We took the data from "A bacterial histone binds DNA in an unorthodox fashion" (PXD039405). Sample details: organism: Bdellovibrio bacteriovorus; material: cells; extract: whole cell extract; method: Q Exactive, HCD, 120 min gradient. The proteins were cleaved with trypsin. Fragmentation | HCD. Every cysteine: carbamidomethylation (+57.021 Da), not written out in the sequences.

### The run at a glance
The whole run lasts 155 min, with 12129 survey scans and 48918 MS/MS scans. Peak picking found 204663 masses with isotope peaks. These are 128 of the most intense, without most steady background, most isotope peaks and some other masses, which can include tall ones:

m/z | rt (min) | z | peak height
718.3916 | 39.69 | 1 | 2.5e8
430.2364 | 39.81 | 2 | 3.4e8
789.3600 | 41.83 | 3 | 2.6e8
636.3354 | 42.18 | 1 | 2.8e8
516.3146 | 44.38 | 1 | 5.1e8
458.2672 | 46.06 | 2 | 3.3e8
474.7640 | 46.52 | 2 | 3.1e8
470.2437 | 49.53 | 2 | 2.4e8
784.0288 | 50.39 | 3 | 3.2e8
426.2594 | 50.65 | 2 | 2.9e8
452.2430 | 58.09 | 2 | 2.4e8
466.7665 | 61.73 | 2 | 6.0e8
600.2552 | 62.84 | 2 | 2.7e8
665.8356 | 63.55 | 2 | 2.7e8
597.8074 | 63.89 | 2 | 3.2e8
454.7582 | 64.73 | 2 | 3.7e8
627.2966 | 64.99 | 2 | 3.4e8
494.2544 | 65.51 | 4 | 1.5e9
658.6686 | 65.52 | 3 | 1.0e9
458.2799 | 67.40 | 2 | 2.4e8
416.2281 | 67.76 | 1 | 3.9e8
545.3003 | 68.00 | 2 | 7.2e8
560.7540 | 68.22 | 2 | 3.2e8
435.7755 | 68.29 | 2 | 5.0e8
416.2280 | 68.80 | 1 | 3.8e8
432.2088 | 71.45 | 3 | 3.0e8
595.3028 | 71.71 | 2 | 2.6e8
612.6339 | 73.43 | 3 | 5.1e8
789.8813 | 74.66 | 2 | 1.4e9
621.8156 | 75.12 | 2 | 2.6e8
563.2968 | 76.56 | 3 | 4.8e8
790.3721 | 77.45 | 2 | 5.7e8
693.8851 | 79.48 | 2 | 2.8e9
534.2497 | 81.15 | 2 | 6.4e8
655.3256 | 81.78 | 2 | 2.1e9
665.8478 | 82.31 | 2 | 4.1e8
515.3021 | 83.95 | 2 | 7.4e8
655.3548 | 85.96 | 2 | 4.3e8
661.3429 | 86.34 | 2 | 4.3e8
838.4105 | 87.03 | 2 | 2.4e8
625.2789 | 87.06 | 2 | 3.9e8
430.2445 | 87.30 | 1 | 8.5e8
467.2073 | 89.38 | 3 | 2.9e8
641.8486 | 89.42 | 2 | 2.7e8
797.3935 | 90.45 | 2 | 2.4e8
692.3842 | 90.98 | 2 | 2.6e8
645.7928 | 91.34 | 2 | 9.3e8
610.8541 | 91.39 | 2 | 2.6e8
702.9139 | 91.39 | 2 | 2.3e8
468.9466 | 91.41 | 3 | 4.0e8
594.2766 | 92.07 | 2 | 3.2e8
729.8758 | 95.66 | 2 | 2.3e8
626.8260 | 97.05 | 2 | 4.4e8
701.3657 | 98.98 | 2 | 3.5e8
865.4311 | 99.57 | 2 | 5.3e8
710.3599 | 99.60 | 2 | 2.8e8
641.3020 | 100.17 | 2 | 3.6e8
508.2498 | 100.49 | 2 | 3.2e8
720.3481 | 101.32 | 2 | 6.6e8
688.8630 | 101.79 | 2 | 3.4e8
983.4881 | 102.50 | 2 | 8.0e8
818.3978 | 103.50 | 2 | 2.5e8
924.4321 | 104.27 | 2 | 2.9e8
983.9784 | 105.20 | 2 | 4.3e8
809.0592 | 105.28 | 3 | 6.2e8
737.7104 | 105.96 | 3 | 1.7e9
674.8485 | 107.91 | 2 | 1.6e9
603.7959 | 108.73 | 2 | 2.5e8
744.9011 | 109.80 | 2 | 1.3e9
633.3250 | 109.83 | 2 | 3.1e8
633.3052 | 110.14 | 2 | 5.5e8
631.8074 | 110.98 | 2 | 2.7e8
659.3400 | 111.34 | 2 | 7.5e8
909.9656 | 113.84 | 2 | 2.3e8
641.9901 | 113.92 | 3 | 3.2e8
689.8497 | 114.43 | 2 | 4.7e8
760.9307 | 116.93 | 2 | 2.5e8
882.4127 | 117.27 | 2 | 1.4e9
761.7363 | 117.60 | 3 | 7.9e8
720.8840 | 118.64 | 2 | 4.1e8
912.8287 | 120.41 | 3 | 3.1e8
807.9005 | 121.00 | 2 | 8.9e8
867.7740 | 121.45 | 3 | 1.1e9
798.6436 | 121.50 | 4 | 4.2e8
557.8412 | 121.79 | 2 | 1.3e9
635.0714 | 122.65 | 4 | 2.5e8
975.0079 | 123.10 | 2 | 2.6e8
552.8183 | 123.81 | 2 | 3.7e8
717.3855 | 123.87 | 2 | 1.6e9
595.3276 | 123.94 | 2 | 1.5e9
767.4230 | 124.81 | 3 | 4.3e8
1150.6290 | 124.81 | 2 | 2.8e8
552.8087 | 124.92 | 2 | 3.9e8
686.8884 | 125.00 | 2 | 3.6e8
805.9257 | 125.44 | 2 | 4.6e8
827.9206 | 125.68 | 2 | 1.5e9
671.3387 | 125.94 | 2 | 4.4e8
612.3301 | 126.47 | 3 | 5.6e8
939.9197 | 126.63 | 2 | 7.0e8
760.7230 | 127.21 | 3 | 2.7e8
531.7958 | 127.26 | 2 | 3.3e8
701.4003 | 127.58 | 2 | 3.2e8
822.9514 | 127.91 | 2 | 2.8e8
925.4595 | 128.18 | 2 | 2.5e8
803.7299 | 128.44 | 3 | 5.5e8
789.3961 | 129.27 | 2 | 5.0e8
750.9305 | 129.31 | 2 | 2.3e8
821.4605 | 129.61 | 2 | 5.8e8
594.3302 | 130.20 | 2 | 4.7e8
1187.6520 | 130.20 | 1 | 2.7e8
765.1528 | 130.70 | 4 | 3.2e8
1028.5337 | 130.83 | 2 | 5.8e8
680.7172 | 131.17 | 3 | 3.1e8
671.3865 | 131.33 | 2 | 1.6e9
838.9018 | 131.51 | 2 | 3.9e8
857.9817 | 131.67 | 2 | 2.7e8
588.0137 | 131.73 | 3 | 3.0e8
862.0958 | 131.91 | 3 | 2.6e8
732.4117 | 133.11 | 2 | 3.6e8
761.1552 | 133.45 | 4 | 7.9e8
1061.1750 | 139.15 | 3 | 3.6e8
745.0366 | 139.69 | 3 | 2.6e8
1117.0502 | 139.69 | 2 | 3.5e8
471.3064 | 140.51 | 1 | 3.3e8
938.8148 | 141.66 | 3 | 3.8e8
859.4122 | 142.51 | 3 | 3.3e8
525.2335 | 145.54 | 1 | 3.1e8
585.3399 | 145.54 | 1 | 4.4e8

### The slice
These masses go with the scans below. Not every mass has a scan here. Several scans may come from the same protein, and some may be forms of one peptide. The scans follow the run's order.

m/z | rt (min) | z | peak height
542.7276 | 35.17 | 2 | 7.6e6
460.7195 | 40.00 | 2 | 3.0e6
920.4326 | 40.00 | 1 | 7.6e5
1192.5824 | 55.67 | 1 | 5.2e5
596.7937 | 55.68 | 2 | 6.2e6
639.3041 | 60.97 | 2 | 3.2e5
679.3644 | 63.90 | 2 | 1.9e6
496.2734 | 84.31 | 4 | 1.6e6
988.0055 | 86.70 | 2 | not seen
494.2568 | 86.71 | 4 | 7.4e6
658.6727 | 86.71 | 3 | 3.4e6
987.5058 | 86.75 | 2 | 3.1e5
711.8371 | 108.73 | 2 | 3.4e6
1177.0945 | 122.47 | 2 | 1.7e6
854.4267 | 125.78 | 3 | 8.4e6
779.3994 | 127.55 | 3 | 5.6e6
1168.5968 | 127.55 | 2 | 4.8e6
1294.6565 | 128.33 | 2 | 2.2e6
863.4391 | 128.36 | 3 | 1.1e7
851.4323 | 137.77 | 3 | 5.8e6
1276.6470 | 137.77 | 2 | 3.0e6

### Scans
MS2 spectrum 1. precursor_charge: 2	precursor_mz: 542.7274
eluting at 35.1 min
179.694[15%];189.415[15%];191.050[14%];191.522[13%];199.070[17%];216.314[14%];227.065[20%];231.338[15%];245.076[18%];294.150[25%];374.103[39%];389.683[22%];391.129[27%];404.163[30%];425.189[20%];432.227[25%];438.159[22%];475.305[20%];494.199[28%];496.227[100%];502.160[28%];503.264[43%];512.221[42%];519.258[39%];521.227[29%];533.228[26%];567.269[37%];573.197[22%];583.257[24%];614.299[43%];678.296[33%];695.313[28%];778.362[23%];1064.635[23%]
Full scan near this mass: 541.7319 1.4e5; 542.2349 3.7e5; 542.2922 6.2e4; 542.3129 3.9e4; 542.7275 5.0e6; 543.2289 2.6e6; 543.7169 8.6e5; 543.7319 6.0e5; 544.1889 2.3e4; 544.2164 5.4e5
What it could be: no reliable match

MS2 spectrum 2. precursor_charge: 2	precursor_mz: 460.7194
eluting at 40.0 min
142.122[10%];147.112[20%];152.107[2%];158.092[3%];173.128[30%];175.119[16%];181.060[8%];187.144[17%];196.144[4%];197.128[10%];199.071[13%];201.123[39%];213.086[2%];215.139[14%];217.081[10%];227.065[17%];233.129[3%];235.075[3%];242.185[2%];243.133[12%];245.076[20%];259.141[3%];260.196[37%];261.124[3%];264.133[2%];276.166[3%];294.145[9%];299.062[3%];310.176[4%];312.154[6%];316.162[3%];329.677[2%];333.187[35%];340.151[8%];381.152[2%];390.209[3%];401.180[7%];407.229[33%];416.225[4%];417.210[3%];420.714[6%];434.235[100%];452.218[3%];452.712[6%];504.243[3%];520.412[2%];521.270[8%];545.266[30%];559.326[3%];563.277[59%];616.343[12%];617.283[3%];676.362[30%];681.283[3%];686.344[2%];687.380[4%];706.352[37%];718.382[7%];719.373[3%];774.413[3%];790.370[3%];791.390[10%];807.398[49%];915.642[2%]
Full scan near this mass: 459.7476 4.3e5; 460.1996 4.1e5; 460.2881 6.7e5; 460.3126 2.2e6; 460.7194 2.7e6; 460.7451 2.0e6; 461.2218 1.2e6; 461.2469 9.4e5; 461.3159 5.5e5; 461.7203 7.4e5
What it could be:
  EDLETGTR (99%)
From: Dihydroorotase (pyrC, Q6MJT0)
Ion assignments:
142.122[10%] <unknown>;147.112[20%] <unknown>;152.107[2%] <unknown>;158.092[3%] <y(1)-NH3>;173.128[30%] <unknown>;175.119[16%] <y(1)>;181.060[8%] <unknown>;187.144[17%] <unknown>;196.144[4%] <unknown>;197.128[10%] <unknown>;199.071[13%] <unknown>;201.123[39%] <unknown>;213.086[2%] <unknown>;215.139[14%] <unknown>;217.081[10%] <a(2)>;227.065[17%] <b(2)-H2O>;233.129[3%] <unknown>;235.075[3%] <unknown>;242.185[2%] <unknown>;243.133[12%] <int LE>;245.076[20%] <b(2)>;259.141[3%] <y(2)-NH3>;260.196[37%] <unknown>;261.124[3%] <unknown>;264.133[2%] <unknown>;276.166[3%] <y(2)>;294.145[9%] <unknown>;299.062[3%] <unknown>;310.176[4%] <unknown>;312.154[6%] <unknown>;316.162[3%] <y(3)-NH3>;329.677[2%] <y(6)-H2O++>;333.187[35%] <y(3)>;340.151[8%] <b(3)-H2O>;381.152[2%] <unknown>;390.209[3%] <unknown>;401.180[7%] <unknown>;407.229[33%] <unknown>;416.225[4%] <y(4)-H2O>;417.210[3%] <y(4)-NH3>;420.714[6%] <unknown>;434.235[100%] <y(4)>;452.218[3%] <unknown>;452.712[6%] <unknown>;504.243[3%] <unknown>;520.412[2%] <unknown>;521.270[8%] <unknown>;545.266[30%] <y(5)-H2O>;559.326[3%] <unknown>;563.277[59%] <y(5)>;616.343[12%] <unknown>;617.283[3%] <unknown>;676.362[30%] <y(6)>;681.283[3%] <unknown>;686.344[2%] <unknown>;687.380[4%] <unknown>;706.352[37%] <unknown>;718.382[7%] <unknown>;719.373[3%] <unknown>;774.413[3%] <unknown>;790.370[3%] <unknown>;791.390[10%] <y(7)>;807.398[49%] <unknown>;915.642[2%] <unknown>
Looks chimeric with: ITGQNPYK (2+, m/z 460.75): y(1) 147.112, b(2) 215.139, y(2) 310.176, y(3) 407.229, y(4) 521.270, y(6) 706.352, y(7) 807.398

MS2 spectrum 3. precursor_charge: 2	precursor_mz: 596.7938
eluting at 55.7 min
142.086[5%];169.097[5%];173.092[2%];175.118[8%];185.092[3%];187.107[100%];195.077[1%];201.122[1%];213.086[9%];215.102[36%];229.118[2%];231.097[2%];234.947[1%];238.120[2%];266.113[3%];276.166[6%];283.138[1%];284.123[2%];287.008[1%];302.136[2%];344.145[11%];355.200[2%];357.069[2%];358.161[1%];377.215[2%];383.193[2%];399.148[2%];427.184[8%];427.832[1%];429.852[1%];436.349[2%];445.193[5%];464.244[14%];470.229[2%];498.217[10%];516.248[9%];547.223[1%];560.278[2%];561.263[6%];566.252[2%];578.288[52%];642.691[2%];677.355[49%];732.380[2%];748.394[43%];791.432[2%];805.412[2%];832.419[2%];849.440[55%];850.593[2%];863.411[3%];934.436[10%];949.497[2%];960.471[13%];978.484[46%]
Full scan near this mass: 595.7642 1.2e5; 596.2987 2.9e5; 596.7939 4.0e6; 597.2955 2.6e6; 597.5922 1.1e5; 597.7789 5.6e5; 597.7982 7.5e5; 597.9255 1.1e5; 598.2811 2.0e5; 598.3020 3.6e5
What it could be:
  DVETAVNSTTR (99%)
From: Dihydroorotase (pyrC, Q6MJT0)
Ion assignments:
142.086[5%] <unknown>;169.097[5%] <unknown>;173.092[2%] <int TA>;175.118[8%] <y(1)>;185.092[3%] <unknown>;187.107[100%] <a(2)>;195.077[1%] <unknown>;201.122[1%] <int VE-CO>;213.086[9%] <int ET-H2O>;215.102[36%] <b(2)>;229.118[2%] <int VE>;231.097[2%] <int ET>;234.947[1%] <unknown>;238.120[2%] <unknown>;266.113[3%] <unknown>;276.166[6%] <y(2)>;283.138[1%] <unknown>;284.123[2%] <int ETA-H2O>;287.008[1%] <unknown>;302.136[2%] <int ETA>;344.145[11%] <b(3)>;355.200[2%] <unknown>;357.069[2%] <unknown>;358.161[1%] <unknown>;377.215[2%] <y(3)>;383.193[2%] <unknown>;399.148[2%] <unknown>;427.184[8%] <b(4)-H2O>;427.832[1%] <unknown>;429.852[1%] <unknown>;436.349[2%] <unknown>;445.193[5%] <b(4)>;464.244[14%] <y(4)>;470.229[2%] <unknown>;498.217[10%] <b(5)-H2O>;516.248[9%] <unknown>;547.223[1%] <unknown>;560.278[2%] <y(5)-H2O>;561.263[6%] <y(5)-NH3>;566.252[2%] <unknown>;578.288[52%] <y(5)>;642.691[2%] <unknown>;677.355[49%] <y(6)>;732.380[2%] <unknown>;748.394[43%] <y(7)>;791.432[2%] <unknown>;805.412[2%] <unknown>;832.419[2%] <y(8)-NH3>;849.440[55%] <y(8)>;850.593[2%] <unknown>;863.411[3%] <unknown>;934.436[10%] <unknown>;949.497[2%] <unknown>;960.471[13%] <y(9)-H2O>;978.484[46%] <y(9)>

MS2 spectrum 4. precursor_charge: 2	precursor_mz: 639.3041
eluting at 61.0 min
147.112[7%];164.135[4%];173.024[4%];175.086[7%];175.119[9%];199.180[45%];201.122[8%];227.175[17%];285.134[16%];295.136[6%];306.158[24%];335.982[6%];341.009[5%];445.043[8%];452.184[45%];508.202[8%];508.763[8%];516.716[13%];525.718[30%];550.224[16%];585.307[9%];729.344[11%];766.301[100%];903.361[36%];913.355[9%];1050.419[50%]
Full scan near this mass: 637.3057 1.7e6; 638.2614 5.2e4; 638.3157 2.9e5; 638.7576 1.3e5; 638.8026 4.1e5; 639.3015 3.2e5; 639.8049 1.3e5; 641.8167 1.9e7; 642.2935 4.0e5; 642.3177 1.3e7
What it could be:
  IIFHSEDEMR with an M+1 precursor (99%)
From: Dihydroorotase (pyrC, Q6MJT0)
Ion assignments:
147.112[7%] <unknown>;164.135[4%] <unknown>;173.024[4%] <unknown>;175.086[7%] <unknown>;175.119[9%] <y(1)>;199.180[45%] <a(2)>;201.122[8%] <unknown>;227.175[17%] <b(2)>;285.134[16%] <int FH>;295.136[6%] <unknown>;306.158[24%] <y(2)>;335.982[6%] <unknown>;341.009[5%] <unknown>;445.043[8%] <unknown>;452.184[45%] <y(7)++>;508.202[8%] <unknown>;508.763[8%] <unknown>;516.716[13%] <y(8)-H2O++>;525.718[30%] <y(8)++>;550.224[16%] <y(4)>;585.307[9%] <unknown>;729.344[11%] <unknown>;766.301[100%] <y(6)>;903.361[36%] <y(7)>;913.355[9%] <unknown>;1050.419[50%] <y(8)>

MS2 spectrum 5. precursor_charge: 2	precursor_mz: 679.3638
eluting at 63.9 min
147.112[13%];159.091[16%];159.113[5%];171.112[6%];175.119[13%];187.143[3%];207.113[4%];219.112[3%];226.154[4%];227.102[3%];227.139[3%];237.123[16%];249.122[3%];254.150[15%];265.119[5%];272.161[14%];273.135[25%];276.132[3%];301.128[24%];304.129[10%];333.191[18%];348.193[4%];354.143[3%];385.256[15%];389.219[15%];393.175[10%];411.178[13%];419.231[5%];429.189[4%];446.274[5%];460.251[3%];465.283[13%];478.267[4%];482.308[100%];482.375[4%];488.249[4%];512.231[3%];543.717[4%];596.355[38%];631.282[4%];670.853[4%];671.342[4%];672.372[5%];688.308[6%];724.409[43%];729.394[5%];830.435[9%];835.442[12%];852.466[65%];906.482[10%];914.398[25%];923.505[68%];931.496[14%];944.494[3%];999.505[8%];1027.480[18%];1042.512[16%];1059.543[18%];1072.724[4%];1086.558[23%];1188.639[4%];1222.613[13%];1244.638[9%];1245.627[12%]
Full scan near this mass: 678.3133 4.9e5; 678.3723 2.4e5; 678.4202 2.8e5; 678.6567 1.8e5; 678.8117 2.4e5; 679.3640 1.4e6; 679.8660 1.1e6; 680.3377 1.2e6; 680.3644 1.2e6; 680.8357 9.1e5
What it could be:
  LGTYAQQNPPIR (99%)
From: Dihydroorotase (pyrC, Q6MJT0)
Ion assignments:
147.112[13%] <unknown>;159.091[16%] <unknown>;159.113[5%] <unknown>;171.112[6%] <b(2)>;175.119[13%] <y(1)>;187.143[3%] <unknown>;207.113[4%] <unknown>;219.112[3%] <unknown>;226.154[4%] <unknown>;227.102[3%] <unknown>;227.139[3%] <unknown>;237.123[16%] <int TY-CO>;249.122[3%] <unknown>;254.150[15%] <b(3)-H2O>;265.119[5%] <int TY>;272.161[14%] <b(3)>;273.135[25%] <unknown>;276.132[3%] <unknown>;301.128[24%] <unknown>;304.129[10%] <unknown>;333.191[18%] <unknown>;348.193[4%] <unknown>;354.143[3%] <unknown>;385.256[15%] <y(3)>;389.219[15%] <unknown>;393.175[10%] <int GTYA>;411.178[13%] <unknown>;419.231[5%] <unknown>;429.189[4%] <unknown>;446.274[5%] <unknown>;460.251[3%] <unknown>;465.283[13%] <y(4)-NH3>;478.267[4%] <unknown>;482.308[100%] <y(4)>;482.375[4%] <unknown>;488.249[4%] <b(5)-H2O>;512.231[3%] <unknown>;543.717[4%] <unknown>;596.355[38%] <y(5)>;631.282[4%] <unknown>;670.853[4%] <parent-NH3++>;671.342[4%] <unknown>;672.372[5%] <unknown>;688.308[6%] <unknown>;724.409[43%] <y(6)>;729.394[5%] <unknown>;830.435[9%] <unknown>;835.442[12%] <y(7)-NH3>;852.466[65%] <y(7)>;906.482[10%] <y(8)-NH3>;914.398[25%] <unknown>;923.505[68%] <y(8)>;931.496[14%] <unknown>;944.494[3%] <unknown>;999.505[8%] <unknown>;1027.480[18%] <unknown>;1042.512[16%] <unknown>;1059.543[18%] <unknown>;1072.724[4%] <unknown>;1086.558[23%] <y(9)>;1188.639[4%] <unknown>;1222.613[13%] <unknown>;1244.638[9%] <y(11)>;1245.627[12%] <unknown>

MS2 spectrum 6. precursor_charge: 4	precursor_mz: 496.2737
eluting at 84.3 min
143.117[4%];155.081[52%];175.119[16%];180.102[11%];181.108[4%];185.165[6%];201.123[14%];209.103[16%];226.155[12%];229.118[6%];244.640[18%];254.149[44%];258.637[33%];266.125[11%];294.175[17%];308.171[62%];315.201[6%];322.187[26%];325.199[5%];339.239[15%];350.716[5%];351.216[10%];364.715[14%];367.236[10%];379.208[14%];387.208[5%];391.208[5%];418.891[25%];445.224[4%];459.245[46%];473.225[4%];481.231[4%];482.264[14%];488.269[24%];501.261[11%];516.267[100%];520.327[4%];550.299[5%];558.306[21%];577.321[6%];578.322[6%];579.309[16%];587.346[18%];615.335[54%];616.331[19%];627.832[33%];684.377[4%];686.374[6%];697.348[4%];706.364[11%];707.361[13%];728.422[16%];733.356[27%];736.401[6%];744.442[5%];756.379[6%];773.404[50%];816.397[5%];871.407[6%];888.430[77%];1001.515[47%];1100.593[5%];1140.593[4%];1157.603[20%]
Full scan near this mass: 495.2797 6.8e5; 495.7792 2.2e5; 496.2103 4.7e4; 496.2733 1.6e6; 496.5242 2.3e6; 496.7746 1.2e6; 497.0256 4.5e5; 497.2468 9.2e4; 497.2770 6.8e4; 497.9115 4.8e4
What it could be:
  AHGLHVLPGVIDSQVHFR (99%)
From: Dihydroorotase (pyrC, Q6MJT0)
Ion assignments:
143.117[4%] <unknown>;155.081[52%] <int PG>;175.119[16%] <y(1)>;180.102[11%] <unknown>;181.108[4%] <a(2)>;185.165[6%] <unknown>;201.123[14%] <int ID-CO>;209.103[16%] <b(2)>;226.155[12%] <unknown>;229.118[6%] <int ID>;244.640[18%] <unknown>;254.149[44%] <int PGV>;258.637[33%] <b(5)++>;266.125[11%] <b(3)>;294.175[17%] <unknown>;308.171[62%] <b(6)++>;315.201[6%] <unknown>;322.187[26%] <y(2)>;325.199[5%] <unknown>;339.239[15%] <unknown>;350.716[5%] <unknown>;351.216[10%] <a(4)>;364.715[14%] <b(7)++>;367.236[10%] <int VLPG>;379.208[14%] <b(4)>;387.208[5%] <y(6)++>;391.208[5%] <unknown>;418.891[25%] <y(11)+++>;445.224[4%] <unknown>;459.245[46%] <y(3)>;473.225[4%] <unknown>;481.231[4%] <unknown>;482.264[14%] <int PGVID>;488.269[24%] <a(5)>;501.261[11%] <y(8)++>;516.267[100%] <b(5)>;520.327[4%] <unknown>;550.299[5%] <unknown>;558.306[21%] <unknown>;577.321[6%] <unknown>;578.322[6%] <unknown>;579.309[16%] <y(10)++>;587.346[18%] <unknown>;615.335[54%] <b(6)>;616.331[19%] <unknown>;627.832[33%] <y(11)++>;684.377[4%] <y(12)++>;686.374[6%] <y(5)>;697.348[4%] <unknown>;706.364[11%] <unknown>;707.361[13%] <unknown>;728.422[16%] <b(7)>;733.356[27%] <unknown>;736.401[6%] <unknown>;744.442[5%] <unknown>;756.379[6%] <y(6)-NH3>;773.404[50%] <y(6)>;816.397[5%] <unknown>;871.407[6%] <y(7)-NH3>;888.430[77%] <y(7)>;1001.515[47%] <y(8)>;1100.593[5%] <y(9)>;1140.593[4%] <unknown>;1157.603[20%] <y(10)>

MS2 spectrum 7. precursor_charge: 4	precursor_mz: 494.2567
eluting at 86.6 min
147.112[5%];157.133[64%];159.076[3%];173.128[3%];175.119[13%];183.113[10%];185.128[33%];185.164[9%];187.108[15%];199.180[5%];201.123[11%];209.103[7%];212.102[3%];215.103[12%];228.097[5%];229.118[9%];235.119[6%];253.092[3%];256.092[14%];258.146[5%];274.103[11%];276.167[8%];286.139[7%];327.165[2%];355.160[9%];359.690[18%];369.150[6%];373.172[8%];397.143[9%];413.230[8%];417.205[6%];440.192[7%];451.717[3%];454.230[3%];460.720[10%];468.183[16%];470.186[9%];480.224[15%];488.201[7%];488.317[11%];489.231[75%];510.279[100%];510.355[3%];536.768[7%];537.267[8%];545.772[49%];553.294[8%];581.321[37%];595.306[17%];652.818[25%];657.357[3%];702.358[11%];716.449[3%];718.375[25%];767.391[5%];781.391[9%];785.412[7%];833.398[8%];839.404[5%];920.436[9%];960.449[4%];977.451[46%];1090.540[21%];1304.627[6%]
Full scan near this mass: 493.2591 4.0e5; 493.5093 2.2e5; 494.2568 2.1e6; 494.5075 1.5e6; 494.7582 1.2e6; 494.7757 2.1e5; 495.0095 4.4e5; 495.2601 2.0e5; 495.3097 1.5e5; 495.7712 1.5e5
What it could be:
  ALLDGTVDVIGSDHAPHTR (99%)
From: Dihydroorotase (pyrC, Q6MJT0)
Ion assignments:
147.112[5%] <unknown>;157.133[64%] <a(2)>;159.076[3%] <int GT>;173.128[3%] <int TV-CO>;175.119[13%] <y(1)>;183.113[10%] <int TV-H2O>;185.128[33%] <b(2)>;185.164[9%] <unknown>;187.108[15%] <int VD-CO>;199.180[5%] <unknown>;201.123[11%] <int TV>;209.103[7%] <int HA>;212.102[3%] <unknown>;215.103[12%] <int VD>;228.097[5%] <unknown>;229.118[9%] <int LD>;235.119[6%] <int PH>;253.092[3%] <int DH>;256.092[14%] <int DGT-H2O>;258.146[5%] <int GTV>;274.103[11%] <int DGT>;276.167[8%] <y(2)>;286.139[7%] <int LDG>;327.165[2%] <unknown>;355.160[9%] <unknown>;359.690[18%] <y(6)++>;369.150[6%] <unknown>;373.172[8%] <int DGTV>;397.143[9%] <unknown>;413.230[8%] <y(3)>;417.205[6%] <y(7)++>;440.192[7%] <unknown>;451.717[3%] <y(8)-H2O++>;454.230[3%] <unknown>;460.720[10%] <y(8)++>;468.183[16%] <unknown>;470.186[9%] <unknown>;480.224[15%] <y(9)-H2O++>;488.201[7%] <unknown>;488.317[11%] <unknown>;489.231[75%] <y(9)++>;510.279[100%] <y(4)>;510.355[3%] <unknown>;536.768[7%] <y(10)-H2O++>;537.267[8%] <y(10)-NH3++>;545.772[49%] <y(10)++>;553.294[8%] <b(6)-H2O>;581.321[37%] <y(5)>;595.306[17%] <y(11)++>;652.818[25%] <y(12)++>;657.357[3%] <unknown>;702.358[11%] <y(13)++>;716.449[3%] <unknown>;718.375[25%] <y(6)>;767.391[5%] <b(8)-H2O>;781.391[9%] <b(16)++>;785.412[7%] <b(8)>;833.398[8%] <y(7)>;839.404[5%] <unknown>;920.436[9%] <y(8)>;960.449[4%] <unknown>;977.451[46%] <y(9)>;1090.540[21%] <y(10)>;1304.627[6%] <y(12)>

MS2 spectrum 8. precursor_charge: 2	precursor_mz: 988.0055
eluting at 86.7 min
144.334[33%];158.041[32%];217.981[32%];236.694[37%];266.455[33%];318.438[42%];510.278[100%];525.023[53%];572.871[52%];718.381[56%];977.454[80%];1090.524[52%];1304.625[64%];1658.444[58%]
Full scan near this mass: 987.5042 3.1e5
What it could be:
  ALLDGTVDVIGSDHAPHTR with an M+1 precursor (90%)
From: Dihydroorotase (pyrC, Q6MJT0)
Ion assignments:
144.334[33%] <unknown>;158.041[32%] <unknown>;217.981[32%] <unknown>;236.694[37%] <unknown>;266.455[33%] <unknown>;318.438[42%] <unknown>;510.278[100%] <y(4)>;525.023[53%] <unknown>;572.871[52%] <unknown>;718.381[56%] <y(6)>;977.454[80%] <y(9)>;1090.524[52%] <y(10)>;1304.625[64%] <y(12)>;1658.444[58%] <unknown>

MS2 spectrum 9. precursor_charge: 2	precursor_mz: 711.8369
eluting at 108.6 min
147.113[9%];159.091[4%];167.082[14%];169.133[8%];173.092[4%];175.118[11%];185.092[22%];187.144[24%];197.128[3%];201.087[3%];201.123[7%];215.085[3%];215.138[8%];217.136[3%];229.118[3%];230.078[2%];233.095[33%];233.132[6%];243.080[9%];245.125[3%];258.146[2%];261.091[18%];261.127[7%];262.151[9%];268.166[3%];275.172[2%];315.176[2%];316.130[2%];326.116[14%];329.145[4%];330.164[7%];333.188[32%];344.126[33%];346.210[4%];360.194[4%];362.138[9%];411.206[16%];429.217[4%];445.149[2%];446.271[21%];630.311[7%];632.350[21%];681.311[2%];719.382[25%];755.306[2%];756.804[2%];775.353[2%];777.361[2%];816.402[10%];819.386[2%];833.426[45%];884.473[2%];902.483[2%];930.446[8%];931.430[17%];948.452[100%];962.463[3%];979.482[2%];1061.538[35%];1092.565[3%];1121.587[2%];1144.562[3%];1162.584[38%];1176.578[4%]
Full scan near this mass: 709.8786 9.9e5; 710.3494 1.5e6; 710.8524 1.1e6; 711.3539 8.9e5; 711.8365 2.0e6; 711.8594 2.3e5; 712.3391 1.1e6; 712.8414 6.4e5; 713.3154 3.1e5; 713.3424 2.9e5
What it could be:
  EMTIDNSWIASR (99%)
From: Dihydroorotase (pyrC, Q6MJT0)
Ion assignments:
147.113[9%] <unknown>;159.091[4%] <imm(W)>;167.082[14%] <unknown>;169.133[8%] <unknown>;173.092[4%] <unknown>;175.118[11%] <y(1)>;185.092[22%] <unknown>;187.144[24%] <int TI-CO>;197.128[3%] <int TI-H2O>;201.087[3%] <unknown>;201.123[7%] <int ID-CO>;215.085[3%] <unknown>;215.138[8%] <int TI>;217.136[3%] <unknown>;229.118[3%] <int ID>;230.078[2%] <int DN>;233.095[33%] <a(2)>;233.132[6%] <unknown>;243.080[9%] <b(2)-H2O>;245.125[3%] <y(2)-NH3>;258.146[2%] <unknown>;261.091[18%] <b(2)>;261.127[7%] <unknown>;262.151[9%] <y(2)>;268.166[3%] <unknown>;275.172[2%] <unknown>;315.176[2%] <y(3)-H2O>;316.130[2%] <unknown>;326.116[14%] <unknown>;329.145[4%] <unknown>;330.164[7%] <int TID>;333.188[32%] <y(3)>;344.126[33%] <b(3)-H2O>;346.210[4%] <unknown>;360.194[4%] <y(6)++>;362.138[9%] <b(3)>;411.206[16%] <unknown>;429.217[4%] <unknown>;445.149[2%] <unknown>;446.271[21%] <y(4)>;630.311[7%] <unknown>;632.350[21%] <y(5)>;681.311[2%] <unknown>;719.382[25%] <y(6)>;755.306[2%] <unknown>;756.804[2%] <unknown>;775.353[2%] <unknown>;777.361[2%] <unknown>;816.402[10%] <y(7)-NH3>;819.386[2%] <unknown>;833.426[45%] <y(7)>;884.473[2%] <unknown>;902.483[2%] <unknown>;930.446[8%] <y(8)-H2O>;931.430[17%] <y(8)-NH3>;948.452[100%] <y(8)>;962.463[3%] <unknown>;979.482[2%] <unknown>;1061.538[35%] <y(9)>;1092.565[3%] <unknown>;1121.587[2%] <unknown>;1144.562[3%] <y(10)-H2O>;1162.584[38%] <y(10)>;1176.578[4%] <unknown>

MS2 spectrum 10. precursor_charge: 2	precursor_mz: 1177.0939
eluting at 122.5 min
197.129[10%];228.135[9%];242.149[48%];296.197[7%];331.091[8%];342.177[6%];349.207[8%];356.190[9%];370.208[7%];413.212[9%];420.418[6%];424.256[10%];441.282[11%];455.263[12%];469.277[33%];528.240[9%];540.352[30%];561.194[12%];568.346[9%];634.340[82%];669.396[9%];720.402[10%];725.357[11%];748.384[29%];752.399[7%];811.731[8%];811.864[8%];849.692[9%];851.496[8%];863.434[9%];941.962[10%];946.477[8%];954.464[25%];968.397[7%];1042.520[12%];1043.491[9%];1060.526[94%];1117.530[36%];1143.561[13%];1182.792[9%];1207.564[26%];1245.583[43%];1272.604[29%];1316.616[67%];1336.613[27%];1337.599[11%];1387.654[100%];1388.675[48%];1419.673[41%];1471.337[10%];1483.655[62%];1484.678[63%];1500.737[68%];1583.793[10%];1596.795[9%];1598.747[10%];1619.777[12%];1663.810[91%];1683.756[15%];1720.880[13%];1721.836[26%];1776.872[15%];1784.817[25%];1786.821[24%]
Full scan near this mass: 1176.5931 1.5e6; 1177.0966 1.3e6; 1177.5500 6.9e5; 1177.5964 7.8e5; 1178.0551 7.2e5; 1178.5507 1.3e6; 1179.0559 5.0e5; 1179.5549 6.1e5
What it could be:
  AAVLGGVTSIFEM[Oxidation]PNTNPSTTTK with an M+1 precursor (99%)
From: Dihydroorotase (pyrC, Q6MJT0)
Ion assignments:
197.129[10%] <unknown>;228.135[9%] <int LGG>;242.149[48%] <b(3)>;296.197[7%] <unknown>;331.091[8%] <unknown>;342.177[6%] <unknown>;349.207[8%] <y(3)>;356.190[9%] <unknown>;370.208[7%] <unknown>;413.212[9%] <unknown>;420.418[6%] <unknown>;424.256[10%] <unknown>;441.282[11%] <a(6)>;455.263[12%] <unknown>;469.277[33%] <b(6)>;528.240[9%] <unknown>;540.352[30%] <a(7)>;561.194[12%] <unknown>;568.346[9%] <b(7)>;634.340[82%] <y(6)>;669.396[9%] <b(8)>;720.402[10%] <unknown>;725.357[11%] <unknown>;748.384[29%] <y(7)>;752.399[7%] <unknown>;811.731[8%] <unknown>;811.864[8%] <unknown>;849.692[9%] <unknown>;851.496[8%] <b(10)-H2O>;863.434[9%] <unknown>;941.962[10%] <unknown>;946.477[8%] <unknown>;954.464[25%] <unknown>;968.397[7%] <unknown>;1042.520[12%] <y(10)-H2O>;1043.491[9%] <y(10)-NH3>;1060.526[94%] <y(10)>;1117.530[36%] <unknown>;1143.561[13%] <y(11)-CH4SO>;1182.792[9%] <unknown>;1207.564[26%] <y(11)>;1245.583[43%] <unknown>;1272.604[29%] <y(12)-CH4SO>;1316.616[67%] <unknown>;1336.613[27%] <y(12)>;1337.599[11%] <unknown>;1387.654[100%] <unknown>;1388.675[48%] <unknown>;1419.673[41%] <y(13)-CH4SO>;1471.337[10%] <unknown>;1483.655[62%] <y(13)>;1484.678[63%] <unknown>;1500.737[68%] <unknown>;1583.793[10%] <unknown>;1596.795[9%] <unknown>;1598.747[10%] <unknown>;1619.777[12%] <unknown>;1663.810[91%] <unknown>;1683.756[15%] <unknown>;1720.880[13%] <unknown>;1721.836[26%] <unknown>;1776.872[15%] <unknown>;1784.817[25%] <y(16)>;1786.821[24%] <unknown>

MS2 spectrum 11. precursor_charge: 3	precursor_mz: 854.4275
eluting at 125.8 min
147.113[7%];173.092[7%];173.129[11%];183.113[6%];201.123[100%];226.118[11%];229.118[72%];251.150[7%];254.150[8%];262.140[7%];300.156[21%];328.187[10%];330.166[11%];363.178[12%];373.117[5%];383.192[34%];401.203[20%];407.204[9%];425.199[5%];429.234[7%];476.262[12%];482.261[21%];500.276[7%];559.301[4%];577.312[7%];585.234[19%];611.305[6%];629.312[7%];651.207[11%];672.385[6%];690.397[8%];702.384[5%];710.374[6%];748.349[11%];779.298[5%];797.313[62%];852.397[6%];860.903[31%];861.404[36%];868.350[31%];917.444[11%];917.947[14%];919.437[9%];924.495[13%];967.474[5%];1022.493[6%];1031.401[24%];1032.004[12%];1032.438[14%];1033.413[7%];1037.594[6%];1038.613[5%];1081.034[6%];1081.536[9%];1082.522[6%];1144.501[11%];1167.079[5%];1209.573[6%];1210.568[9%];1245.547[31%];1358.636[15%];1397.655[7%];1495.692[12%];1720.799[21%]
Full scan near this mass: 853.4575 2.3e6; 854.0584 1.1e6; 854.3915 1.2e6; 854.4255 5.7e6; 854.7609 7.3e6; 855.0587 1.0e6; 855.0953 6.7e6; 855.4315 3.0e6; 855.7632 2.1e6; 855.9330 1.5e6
What it could be:
  DIATVEVLPQHLTLYAPDCYDK (99%)
From: Dihydroorotase (pyrC, Q6MJT0)
Ion assignments:
147.113[7%] <y(1)>;173.092[7%] <int AT>;173.129[11%] <unknown>;183.113[6%] <unknown>;201.123[100%] <a(2)>;226.118[11%] <int PQ>;229.118[72%] <b(2)>;251.150[7%] <int HL>;254.150[8%] <unknown>;262.140[7%] <y(2)>;300.156[21%] <b(3)>;328.187[10%] <int VEV>;330.166[11%] <int TVE>;363.178[12%] <int PQH>;373.117[5%] <int PDC>;383.192[34%] <b(4)-H2O>;401.203[20%] <b(4)>;407.204[9%] <unknown>;425.199[5%] <y(3)>;429.234[7%] <int TVEV>;476.262[12%] <int LPQH>;482.261[21%] <b(5)-H2O>;500.276[7%] <b(5)>;559.301[4%] <unknown>;577.312[7%] <int PQHLT>;585.234[19%] <y(4)>;611.305[6%] <b(6)-H2O>;629.312[7%] <b(6)>;651.207[11%] <int PDCYD>;672.385[6%] <unknown>;690.397[8%] <int PQHLTL>;702.384[5%] <unknown>;710.374[6%] <b(7)-H2O>;748.349[11%] <y(12)++>;779.298[5%] <y(6)-H2O>;797.313[62%] <y(6)>;852.397[6%] <y(14)-NH3++>;860.903[31%] <y(14)++>;861.404[36%] <y(14)++ isotope>;868.350[31%] <y(7)>;917.444[11%] <y(15)++>;917.947[14%] <y(15)++ isotope>;919.437[9%] <unknown>;924.495[13%] <unknown>;967.474[5%] <unknown>;1022.493[6%] <y(17)-H2O++>;1031.401[24%] <unknown>;1032.004[12%] <unknown>;1032.438[14%] <unknown>;1033.413[7%] <unknown>;1037.594[6%] <unknown>;1038.613[5%] <unknown>;1081.034[6%] <y(18)++>;1081.536[9%] <y(18)++ isotope>;1082.522[6%] <unknown>;1144.501[11%] <y(9)>;1167.079[5%] <y(20)++>;1209.573[6%] <unknown>;1210.568[9%] <unknown>;1245.547[31%] <y(10)>;1358.636[15%] <y(11)>;1397.655[7%] <unknown>;1495.692[12%] <y(12)>;1720.799[21%] <y(14)>

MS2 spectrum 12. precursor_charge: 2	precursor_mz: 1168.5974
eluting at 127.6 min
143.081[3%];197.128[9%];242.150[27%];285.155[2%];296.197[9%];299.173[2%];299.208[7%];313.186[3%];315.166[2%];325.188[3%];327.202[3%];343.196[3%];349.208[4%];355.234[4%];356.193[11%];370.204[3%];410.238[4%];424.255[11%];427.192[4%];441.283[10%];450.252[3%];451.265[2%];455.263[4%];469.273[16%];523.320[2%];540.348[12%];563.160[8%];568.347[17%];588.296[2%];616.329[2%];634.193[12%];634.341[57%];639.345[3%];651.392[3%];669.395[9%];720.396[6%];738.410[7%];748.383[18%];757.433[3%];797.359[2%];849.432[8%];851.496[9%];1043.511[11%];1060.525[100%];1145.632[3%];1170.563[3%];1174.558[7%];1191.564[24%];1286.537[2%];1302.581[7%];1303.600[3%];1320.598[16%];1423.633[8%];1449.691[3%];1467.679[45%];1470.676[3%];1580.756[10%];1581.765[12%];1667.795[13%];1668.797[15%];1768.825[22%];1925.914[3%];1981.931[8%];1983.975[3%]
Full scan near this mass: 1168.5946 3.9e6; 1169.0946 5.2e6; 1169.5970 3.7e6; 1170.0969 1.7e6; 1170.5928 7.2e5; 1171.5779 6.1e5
What it could be:
  AAVLGGVTSIFEMPNTNPSTTTK (99%)
From: Dihydroorotase (pyrC, Q6MJT0)
Ion assignments:
143.081[3%] <b(2)>;197.128[9%] <unknown>;242.150[27%] <b(3)>;285.155[2%] <unknown>;296.197[9%] <unknown>;299.173[2%] <unknown>;299.208[7%] <unknown>;313.186[3%] <unknown>;315.166[2%] <int GGVT>;325.188[3%] <unknown>;327.202[3%] <int VLGG>;343.196[3%] <unknown>;349.208[4%] <y(3)>;355.234[4%] <b(4)>;356.193[11%] <unknown>;370.204[3%] <unknown>;410.238[4%] <unknown>;424.255[11%] <unknown>;427.192[4%] <int PNTN>;441.283[10%] <a(6)>;450.252[3%] <y(4)>;451.265[2%] <b(6)-H2O>;455.263[4%] <unknown>;469.273[16%] <b(6)>;523.320[2%] <unknown>;540.348[12%] <a(7)>;563.160[8%] <unknown>;568.347[17%] <b(7)>;588.296[2%] <unknown>;616.329[2%] <y(6)-H2O>;634.193[12%] <unknown>;634.341[57%] <y(6)>;639.345[3%] <unknown>;651.392[3%] <unknown>;669.395[9%] <b(8)>;720.396[6%] <unknown>;738.410[7%] <b(9)-H2O>;748.383[18%] <y(7)>;757.433[3%] <unknown>;797.359[2%] <unknown>;849.432[8%] <y(8)>;851.496[9%] <b(10)-H2O>;1043.511[11%] <y(10)-NH3>;1060.525[100%] <y(10)>;1145.632[3%] <b(12)>;1170.563[3%] <unknown>;1174.558[7%] <unknown>;1191.564[24%] <y(11)>;1286.537[2%] <unknown>;1302.581[7%] <unknown>;1303.600[3%] <unknown>;1320.598[16%] <y(12)>;1423.633[8%] <unknown>;1449.691[3%] <unknown>;1467.679[45%] <y(13)>;1470.676[3%] <unknown>;1580.756[10%] <y(14)>;1581.765[12%] <y(14) isotope>;1667.795[13%] <y(15)>;1668.797[15%] <y(15) isotope>;1768.825[22%] <y(16)>;1925.914[3%] <unknown>;1981.931[8%] <y(19)>;1983.975[3%] <unknown>

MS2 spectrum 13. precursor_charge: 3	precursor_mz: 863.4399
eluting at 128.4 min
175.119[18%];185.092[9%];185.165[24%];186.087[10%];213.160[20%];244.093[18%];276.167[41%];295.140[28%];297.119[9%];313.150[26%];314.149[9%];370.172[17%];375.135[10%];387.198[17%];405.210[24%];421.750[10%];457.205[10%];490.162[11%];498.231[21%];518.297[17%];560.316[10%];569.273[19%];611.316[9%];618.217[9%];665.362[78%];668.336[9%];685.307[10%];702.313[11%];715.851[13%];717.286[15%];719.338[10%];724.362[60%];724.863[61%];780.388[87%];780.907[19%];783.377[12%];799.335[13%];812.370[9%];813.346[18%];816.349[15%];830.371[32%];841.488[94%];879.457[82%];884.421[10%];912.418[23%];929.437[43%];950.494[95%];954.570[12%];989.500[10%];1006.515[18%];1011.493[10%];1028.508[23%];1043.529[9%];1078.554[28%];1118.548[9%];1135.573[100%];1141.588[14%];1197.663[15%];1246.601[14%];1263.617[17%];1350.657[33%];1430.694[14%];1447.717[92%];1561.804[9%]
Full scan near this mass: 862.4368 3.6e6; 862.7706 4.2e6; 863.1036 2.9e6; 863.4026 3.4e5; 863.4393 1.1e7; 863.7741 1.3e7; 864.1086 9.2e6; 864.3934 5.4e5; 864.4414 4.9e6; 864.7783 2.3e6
What it could be:
  LVMENDQVVLPSQGQAVDFLETR (99%)
From: Dihydroorotase (pyrC, Q6MJT0)
Ion assignments:
175.119[18%] <y(1)>;185.092[9%] <int PS>;185.165[24%] <a(2)>;186.087[10%] <int QG>;213.160[20%] <b(2)>;244.093[18%] <int EN>;276.167[41%] <y(2)>;295.140[28%] <int PSQ-H2O>;297.119[9%] <unknown>;313.150[26%] <int PSQ>;314.149[9%] <unknown>;370.172[17%] <int PSQG>;375.135[10%] <int MEN>;387.198[17%] <y(3)-H2O>;405.210[24%] <y(3)>;421.750[10%] <unknown>;457.205[10%] <int NDQV>;490.162[11%] <int MEND>;498.231[21%] <int PSQGQ>;518.297[17%] <y(4)>;560.316[10%] <unknown>;569.273[19%] <b(5)-H2O>;611.316[9%] <unknown>;618.217[9%] <unknown>;665.362[78%] <y(5)>;668.336[9%] <unknown>;685.307[10%] <unknown>;702.313[11%] <b(6)>;715.851[13%] <y(13)-NH3++>;717.286[15%] <unknown>;719.338[10%] <unknown>;724.362[60%] <y(13)++>;724.863[61%] <y(13)++ isotope>;780.388[87%] <y(6)>;780.907[19%] <y(14)++>;783.377[12%] <unknown>;799.335[13%] <unknown>;812.370[9%] <unknown>;813.346[18%] <b(7)-NH3>;816.349[15%] <unknown>;830.371[32%] <b(7)>;841.488[94%] <unknown>;879.457[82%] <y(7)>;884.421[10%] <unknown>;912.418[23%] <b(8)-NH3>;929.437[43%] <b(8)>;950.494[95%] <y(8)>;954.570[12%] <unknown>;989.500[10%] <unknown>;1006.515[18%] <unknown>;1011.493[10%] <unknown>;1028.508[23%] <b(9)>;1043.529[9%] <unknown>;1078.554[28%] <y(9)>;1118.548[9%] <y(10)-NH3>;1135.573[100%] <y(10)>;1141.588[14%] <b(10)>;1197.663[15%] <unknown>;1246.601[14%] <y(11)-NH3>;1263.617[17%] <unknown>;1350.657[33%] <y(12)>;1430.694[14%] <y(13)-NH3>;1447.717[92%] <y(13)>;1561.804[9%] <unknown>

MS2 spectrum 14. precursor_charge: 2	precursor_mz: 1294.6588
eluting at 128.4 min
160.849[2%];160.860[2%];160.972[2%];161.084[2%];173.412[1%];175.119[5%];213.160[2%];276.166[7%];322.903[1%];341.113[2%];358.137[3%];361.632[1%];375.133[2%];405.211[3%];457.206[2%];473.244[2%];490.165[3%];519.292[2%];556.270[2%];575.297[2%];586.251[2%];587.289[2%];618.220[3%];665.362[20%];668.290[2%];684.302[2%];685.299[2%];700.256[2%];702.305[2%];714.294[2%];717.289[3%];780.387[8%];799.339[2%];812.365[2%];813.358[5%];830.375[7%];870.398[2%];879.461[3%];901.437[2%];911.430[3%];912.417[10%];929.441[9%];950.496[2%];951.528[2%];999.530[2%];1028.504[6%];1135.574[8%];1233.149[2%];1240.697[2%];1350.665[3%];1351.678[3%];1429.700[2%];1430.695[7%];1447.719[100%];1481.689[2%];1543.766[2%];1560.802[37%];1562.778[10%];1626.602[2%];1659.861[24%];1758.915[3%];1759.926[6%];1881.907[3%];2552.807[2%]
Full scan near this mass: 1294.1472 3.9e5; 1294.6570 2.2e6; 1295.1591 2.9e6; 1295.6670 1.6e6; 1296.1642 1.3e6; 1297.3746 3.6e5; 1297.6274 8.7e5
Same neutral mass as scan 13, in a different charge state and at about the same time. Shared peaks include scan 13's y(3), y(5), y(6), y(7), y(8), y(10), y(12) and y(13).
What it could be:
  LVMENDQVVLPSQGQAVDFLETR (99%)
From: Dihydroorotase (pyrC, Q6MJT0)
Ion assignments:
160.849[2%] <unknown>;160.860[2%] <unknown>;160.972[2%] <unknown>;161.084[2%] <unknown>;173.412[1%] <unknown>;175.119[5%] <y(1)>;213.160[2%] <b(2)>;276.166[7%] <y(2)>;322.903[1%] <unknown>;341.113[2%] <unknown>;358.137[3%] <int NDQ>;361.632[1%] <unknown>;375.133[2%] <int MEN>;405.211[3%] <y(3)>;457.206[2%] <int NDQV>;473.244[2%] <b(4)>;490.165[3%] <unknown>;519.292[2%] <unknown>;556.270[2%] <unknown>;575.297[2%] <unknown>;586.251[2%] <unknown>;587.289[2%] <b(5)>;618.220[3%] <unknown>;665.362[20%] <y(5)>;668.290[2%] <unknown>;684.302[2%] <b(6)-H2O>;685.299[2%] <unknown>;700.256[2%] <unknown>;702.305[2%] <b(6)>;714.294[2%] <unknown>;717.289[3%] <unknown>;780.387[8%] <y(6)>;799.339[2%] <unknown>;812.365[2%] <b(7)-H2O>;813.358[5%] <unknown>;830.375[7%] <b(7)>;870.398[2%] <unknown>;879.461[3%] <y(7)>;901.437[2%] <unknown>;911.430[3%] <b(8)-H2O>;912.417[10%] <b(8)-NH3>;929.441[9%] <b(8)>;950.496[2%] <y(8)>;951.528[2%] <unknown>;999.530[2%] <unknown>;1028.504[6%] <b(9)>;1135.574[8%] <y(10)>;1233.149[2%] <unknown>;1240.697[2%] <unknown>;1350.665[3%] <y(12)>;1351.678[3%] <y(12) isotope>;1429.700[2%] <y(13)-H2O>;1430.695[7%] <y(13)-NH3>;1447.719[100%] <y(13)>;1481.689[2%] <unknown>;1543.766[2%] <y(14)-NH3>;1560.802[37%] <y(14)>;1562.778[10%] <unknown>;1626.602[2%] <unknown>;1659.861[24%] <y(15)>;1758.915[3%] <unknown>;1759.926[6%] <unknown>;1881.907[3%] <unknown>;2552.807[2%] <unknown>

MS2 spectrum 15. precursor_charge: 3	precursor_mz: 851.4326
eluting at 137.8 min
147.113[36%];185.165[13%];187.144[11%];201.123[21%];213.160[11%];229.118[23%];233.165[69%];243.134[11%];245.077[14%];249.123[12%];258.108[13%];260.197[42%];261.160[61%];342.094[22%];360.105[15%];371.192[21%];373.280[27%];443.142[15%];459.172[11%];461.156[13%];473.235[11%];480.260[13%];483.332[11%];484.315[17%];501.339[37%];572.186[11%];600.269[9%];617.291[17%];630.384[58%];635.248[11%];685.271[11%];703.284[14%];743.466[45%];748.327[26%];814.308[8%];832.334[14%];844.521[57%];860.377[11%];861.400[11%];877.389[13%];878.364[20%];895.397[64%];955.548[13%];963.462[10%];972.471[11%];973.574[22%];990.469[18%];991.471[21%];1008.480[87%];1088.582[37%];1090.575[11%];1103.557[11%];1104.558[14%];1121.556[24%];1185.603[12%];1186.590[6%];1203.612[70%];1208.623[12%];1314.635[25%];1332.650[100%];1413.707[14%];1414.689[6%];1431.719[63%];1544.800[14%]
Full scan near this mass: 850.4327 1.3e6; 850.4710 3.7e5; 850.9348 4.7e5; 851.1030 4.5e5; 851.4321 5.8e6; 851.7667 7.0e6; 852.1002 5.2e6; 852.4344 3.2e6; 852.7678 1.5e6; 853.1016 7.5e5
What it could be:
  IFMGSSTGNLLVEDDETLEQILK (99%)
From: Dihydroorotase (pyrC, Q6MJT0)
Ion assignments:
147.113[36%] <y(1)>;185.165[13%] <int LV-CO>;187.144[11%] <y(3)++>;201.123[21%] <int VE-CO>;213.160[11%] <int LV>;229.118[23%] <int VE>;233.165[69%] <a(2)>;243.134[11%] <int LE>;245.077[14%] <int ED>;249.123[12%] <unknown>;258.108[13%] <int EQ>;260.197[42%] <y(2)>;261.160[61%] <b(2)>;342.094[22%] <int EDD-H2O>;360.105[15%] <int EDD>;371.192[21%] <int LEQ>;373.280[27%] <y(3)>;443.142[15%] <unknown>;459.172[11%] <int VEDD>;461.156[13%] <unknown>;473.235[11%] <unknown>;480.260[13%] <unknown>;483.332[11%] <y(4)-H2O>;484.315[17%] <y(4)-NH3>;501.339[37%] <y(4)>;572.186[11%] <unknown>;600.269[9%] <unknown>;617.291[17%] <unknown>;630.384[58%] <y(5)>;635.248[11%] <unknown>;685.271[11%] <unknown>;703.284[14%] <unknown>;743.466[45%] <y(6)>;748.327[26%] <unknown>;814.308[8%] <unknown>;832.334[14%] <unknown>;844.521[57%] <unknown>;860.377[11%] <unknown>;861.400[11%] <unknown>;877.389[13%] <b(9)-H2O>;878.364[20%] <b(9)-NH3>;895.397[64%] <b(9)>;955.548[13%] <y(8)-H2O>;963.462[10%] <unknown>;972.471[11%] <unknown>;973.574[22%] <unknown>;990.469[18%] <b(10)-H2O>;991.471[21%] <b(10)-H2O isotope>;1008.480[87%] <b(10)>;1088.582[37%] <y(9)>;1090.575[11%] <unknown>;1103.557[11%] <b(11)-H2O>;1104.558[14%] <b(11)-H2O isotope>;1121.556[24%] <b(11)>;1185.603[12%] <y(10)-H2O>;1186.590[6%] <y(10)-NH3>;1203.612[70%] <y(10)>;1208.623[12%] <unknown>;1314.635[25%] <y(11)-H2O>;1332.650[100%] <y(11)>;1413.707[14%] <y(12)-H2O>;1414.689[6%] <y(12)-NH3>;1431.719[63%] <y(12)>;1544.800[14%] <y(13)>

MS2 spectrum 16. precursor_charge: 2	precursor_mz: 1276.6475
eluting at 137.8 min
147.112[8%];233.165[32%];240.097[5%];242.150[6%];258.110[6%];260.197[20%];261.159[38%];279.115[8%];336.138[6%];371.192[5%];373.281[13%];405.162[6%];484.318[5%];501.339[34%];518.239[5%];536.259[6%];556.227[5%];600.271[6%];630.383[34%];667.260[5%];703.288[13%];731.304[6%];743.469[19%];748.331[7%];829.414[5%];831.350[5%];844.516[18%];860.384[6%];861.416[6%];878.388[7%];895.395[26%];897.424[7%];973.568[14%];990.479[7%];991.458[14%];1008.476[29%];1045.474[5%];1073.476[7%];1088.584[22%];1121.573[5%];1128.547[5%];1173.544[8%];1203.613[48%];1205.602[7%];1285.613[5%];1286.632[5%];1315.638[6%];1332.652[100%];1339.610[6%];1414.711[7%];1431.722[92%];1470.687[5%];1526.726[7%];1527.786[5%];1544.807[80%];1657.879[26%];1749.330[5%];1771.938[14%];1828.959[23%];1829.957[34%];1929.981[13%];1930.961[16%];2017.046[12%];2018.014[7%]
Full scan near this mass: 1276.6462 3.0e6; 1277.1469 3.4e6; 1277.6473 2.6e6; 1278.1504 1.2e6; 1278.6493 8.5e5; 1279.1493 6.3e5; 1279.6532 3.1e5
Same neutral mass as scan 15, in a different charge state and at about the same time. Shared peaks include that scan's y(4), y(5), y(6), y(9), y(10), y(11), y(12) and y(13).
What it could be:
  IFMGSSTGNLLVEDDETLEQILK (99%)
From: Dihydroorotase (pyrC, Q6MJT0)
Ion assignments:
147.112[8%] <y(1)>;233.165[32%] <a(2)>;240.097[5%] <int EQ-H2O>;242.150[6%] <int QI>;258.110[6%] <int EQ>;260.197[20%] <y(2)>;261.159[38%] <b(2)>;279.115[8%] <int FM>;336.138[6%] <int FMG>;371.192[5%] <int LEQ>;373.281[13%] <y(3)>;405.162[6%] <unknown>;484.318[5%] <y(4)-NH3>;501.339[34%] <y(4)>;518.239[5%] <b(5)-H2O>;536.259[6%] <b(5)>;556.227[5%] <unknown>;600.271[6%] <unknown>;630.383[34%] <y(5)>;667.260[5%] <unknown>;703.288[13%] <unknown>;731.304[6%] <unknown>;743.469[19%] <y(6)>;748.331[7%] <unknown>;829.414[5%] <unknown>;831.350[5%] <unknown>;844.516[18%] <y(7)>;860.384[6%] <unknown>;861.416[6%] <unknown>;878.388[7%] <unknown>;895.395[26%] <b(9)>;897.424[7%] <unknown>;973.568[14%] <y(8)>;990.479[7%] <b(10)-H2O>;991.458[14%] <b(10)-NH3>;1008.476[29%] <b(10)>;1045.474[5%] <unknown>;1073.476[7%] <unknown>;1088.584[22%] <y(9)>;1121.573[5%] <b(11)>;1128.547[5%] <unknown>;1173.544[8%] <unknown>;1203.613[48%] <y(10)>;1205.602[7%] <unknown>;1285.613[5%] <unknown>;1286.632[5%] <unknown>;1315.638[6%] <y(11)-NH3>;1332.652[100%] <y(11)>;1339.610[6%] <unknown>;1414.711[7%] <y(12)-NH3>;1431.722[92%] <y(12)>;1470.687[5%] <unknown>;1526.726[7%] <unknown>;1527.786[5%] <y(13)-NH3>;1544.807[80%] <y(13)>;1657.879[26%] <y(14)>;1749.330[5%] <unknown>;1771.938[14%] <y(15)>;1828.959[23%] <y(16)>;1829.957[34%] <y(16) isotope>;1929.981[13%] <y(17)>;1930.961[16%] <unknown>;2017.046[12%] <y(18)>;2018.014[7%] <unknown>

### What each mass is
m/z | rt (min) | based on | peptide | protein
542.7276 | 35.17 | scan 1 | unknown | -
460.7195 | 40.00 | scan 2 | EDLETGTR | pyrC
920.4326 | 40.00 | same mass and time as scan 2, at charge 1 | EDLETGTR | pyrC
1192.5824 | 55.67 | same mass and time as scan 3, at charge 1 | DVETAVNSTTR | pyrC
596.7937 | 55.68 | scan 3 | DVETAVNSTTR | pyrC
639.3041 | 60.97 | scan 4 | IIFHSEDEMR with an M+1 precursor | pyrC
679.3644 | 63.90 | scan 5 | LGTYAQQNPPIR | pyrC
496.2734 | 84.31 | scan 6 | AHGLHVLPGVIDSQVHFR | pyrC
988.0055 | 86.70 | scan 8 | ALLDGTVDVIGSDHAPHTR with an M+1 precursor | pyrC
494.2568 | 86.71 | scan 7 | ALLDGTVDVIGSDHAPHTR | pyrC
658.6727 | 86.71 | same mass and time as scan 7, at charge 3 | ALLDGTVDVIGSDHAPHTR | pyrC
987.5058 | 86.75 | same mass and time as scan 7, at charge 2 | ALLDGTVDVIGSDHAPHTR | pyrC
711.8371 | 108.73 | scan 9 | EMTIDNSWIASR | pyrC
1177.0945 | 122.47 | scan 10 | AAVLGGVTSIFEM[Oxidation]PNTNPSTTTK with an M+1 precursor | pyrC
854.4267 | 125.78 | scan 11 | DIATVEVLPQHLTLYAPDCYDK | pyrC
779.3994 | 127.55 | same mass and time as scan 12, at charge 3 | AAVLGGVTSIFEMPNTNPSTTTK | pyrC
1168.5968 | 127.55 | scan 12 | AAVLGGVTSIFEMPNTNPSTTTK | pyrC
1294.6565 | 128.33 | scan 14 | LVMENDQVVLPSQGQAVDFLETR | pyrC
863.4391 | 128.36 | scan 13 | LVMENDQVVLPSQGQAVDFLETR | pyrC
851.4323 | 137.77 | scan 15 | IFMGSSTGNLLVEDDETLEQILK | pyrC
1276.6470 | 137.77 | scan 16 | IFMGSSTGNLLVEDDETLEQILK | pyrC

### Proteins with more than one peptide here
- Scans 2, 3, 4, 5, 6, 7, 8, 9, 10, 11, 12, 13, 14, 15 and 16: 11 peptides of Dihydroorotase (pyrC, Q6MJT0). These scans cover residues 56-73, 81-111, 157-179, 185-194, 216-226, 257-290, 301-319, 393-404 and 428-450 of its 451 residues.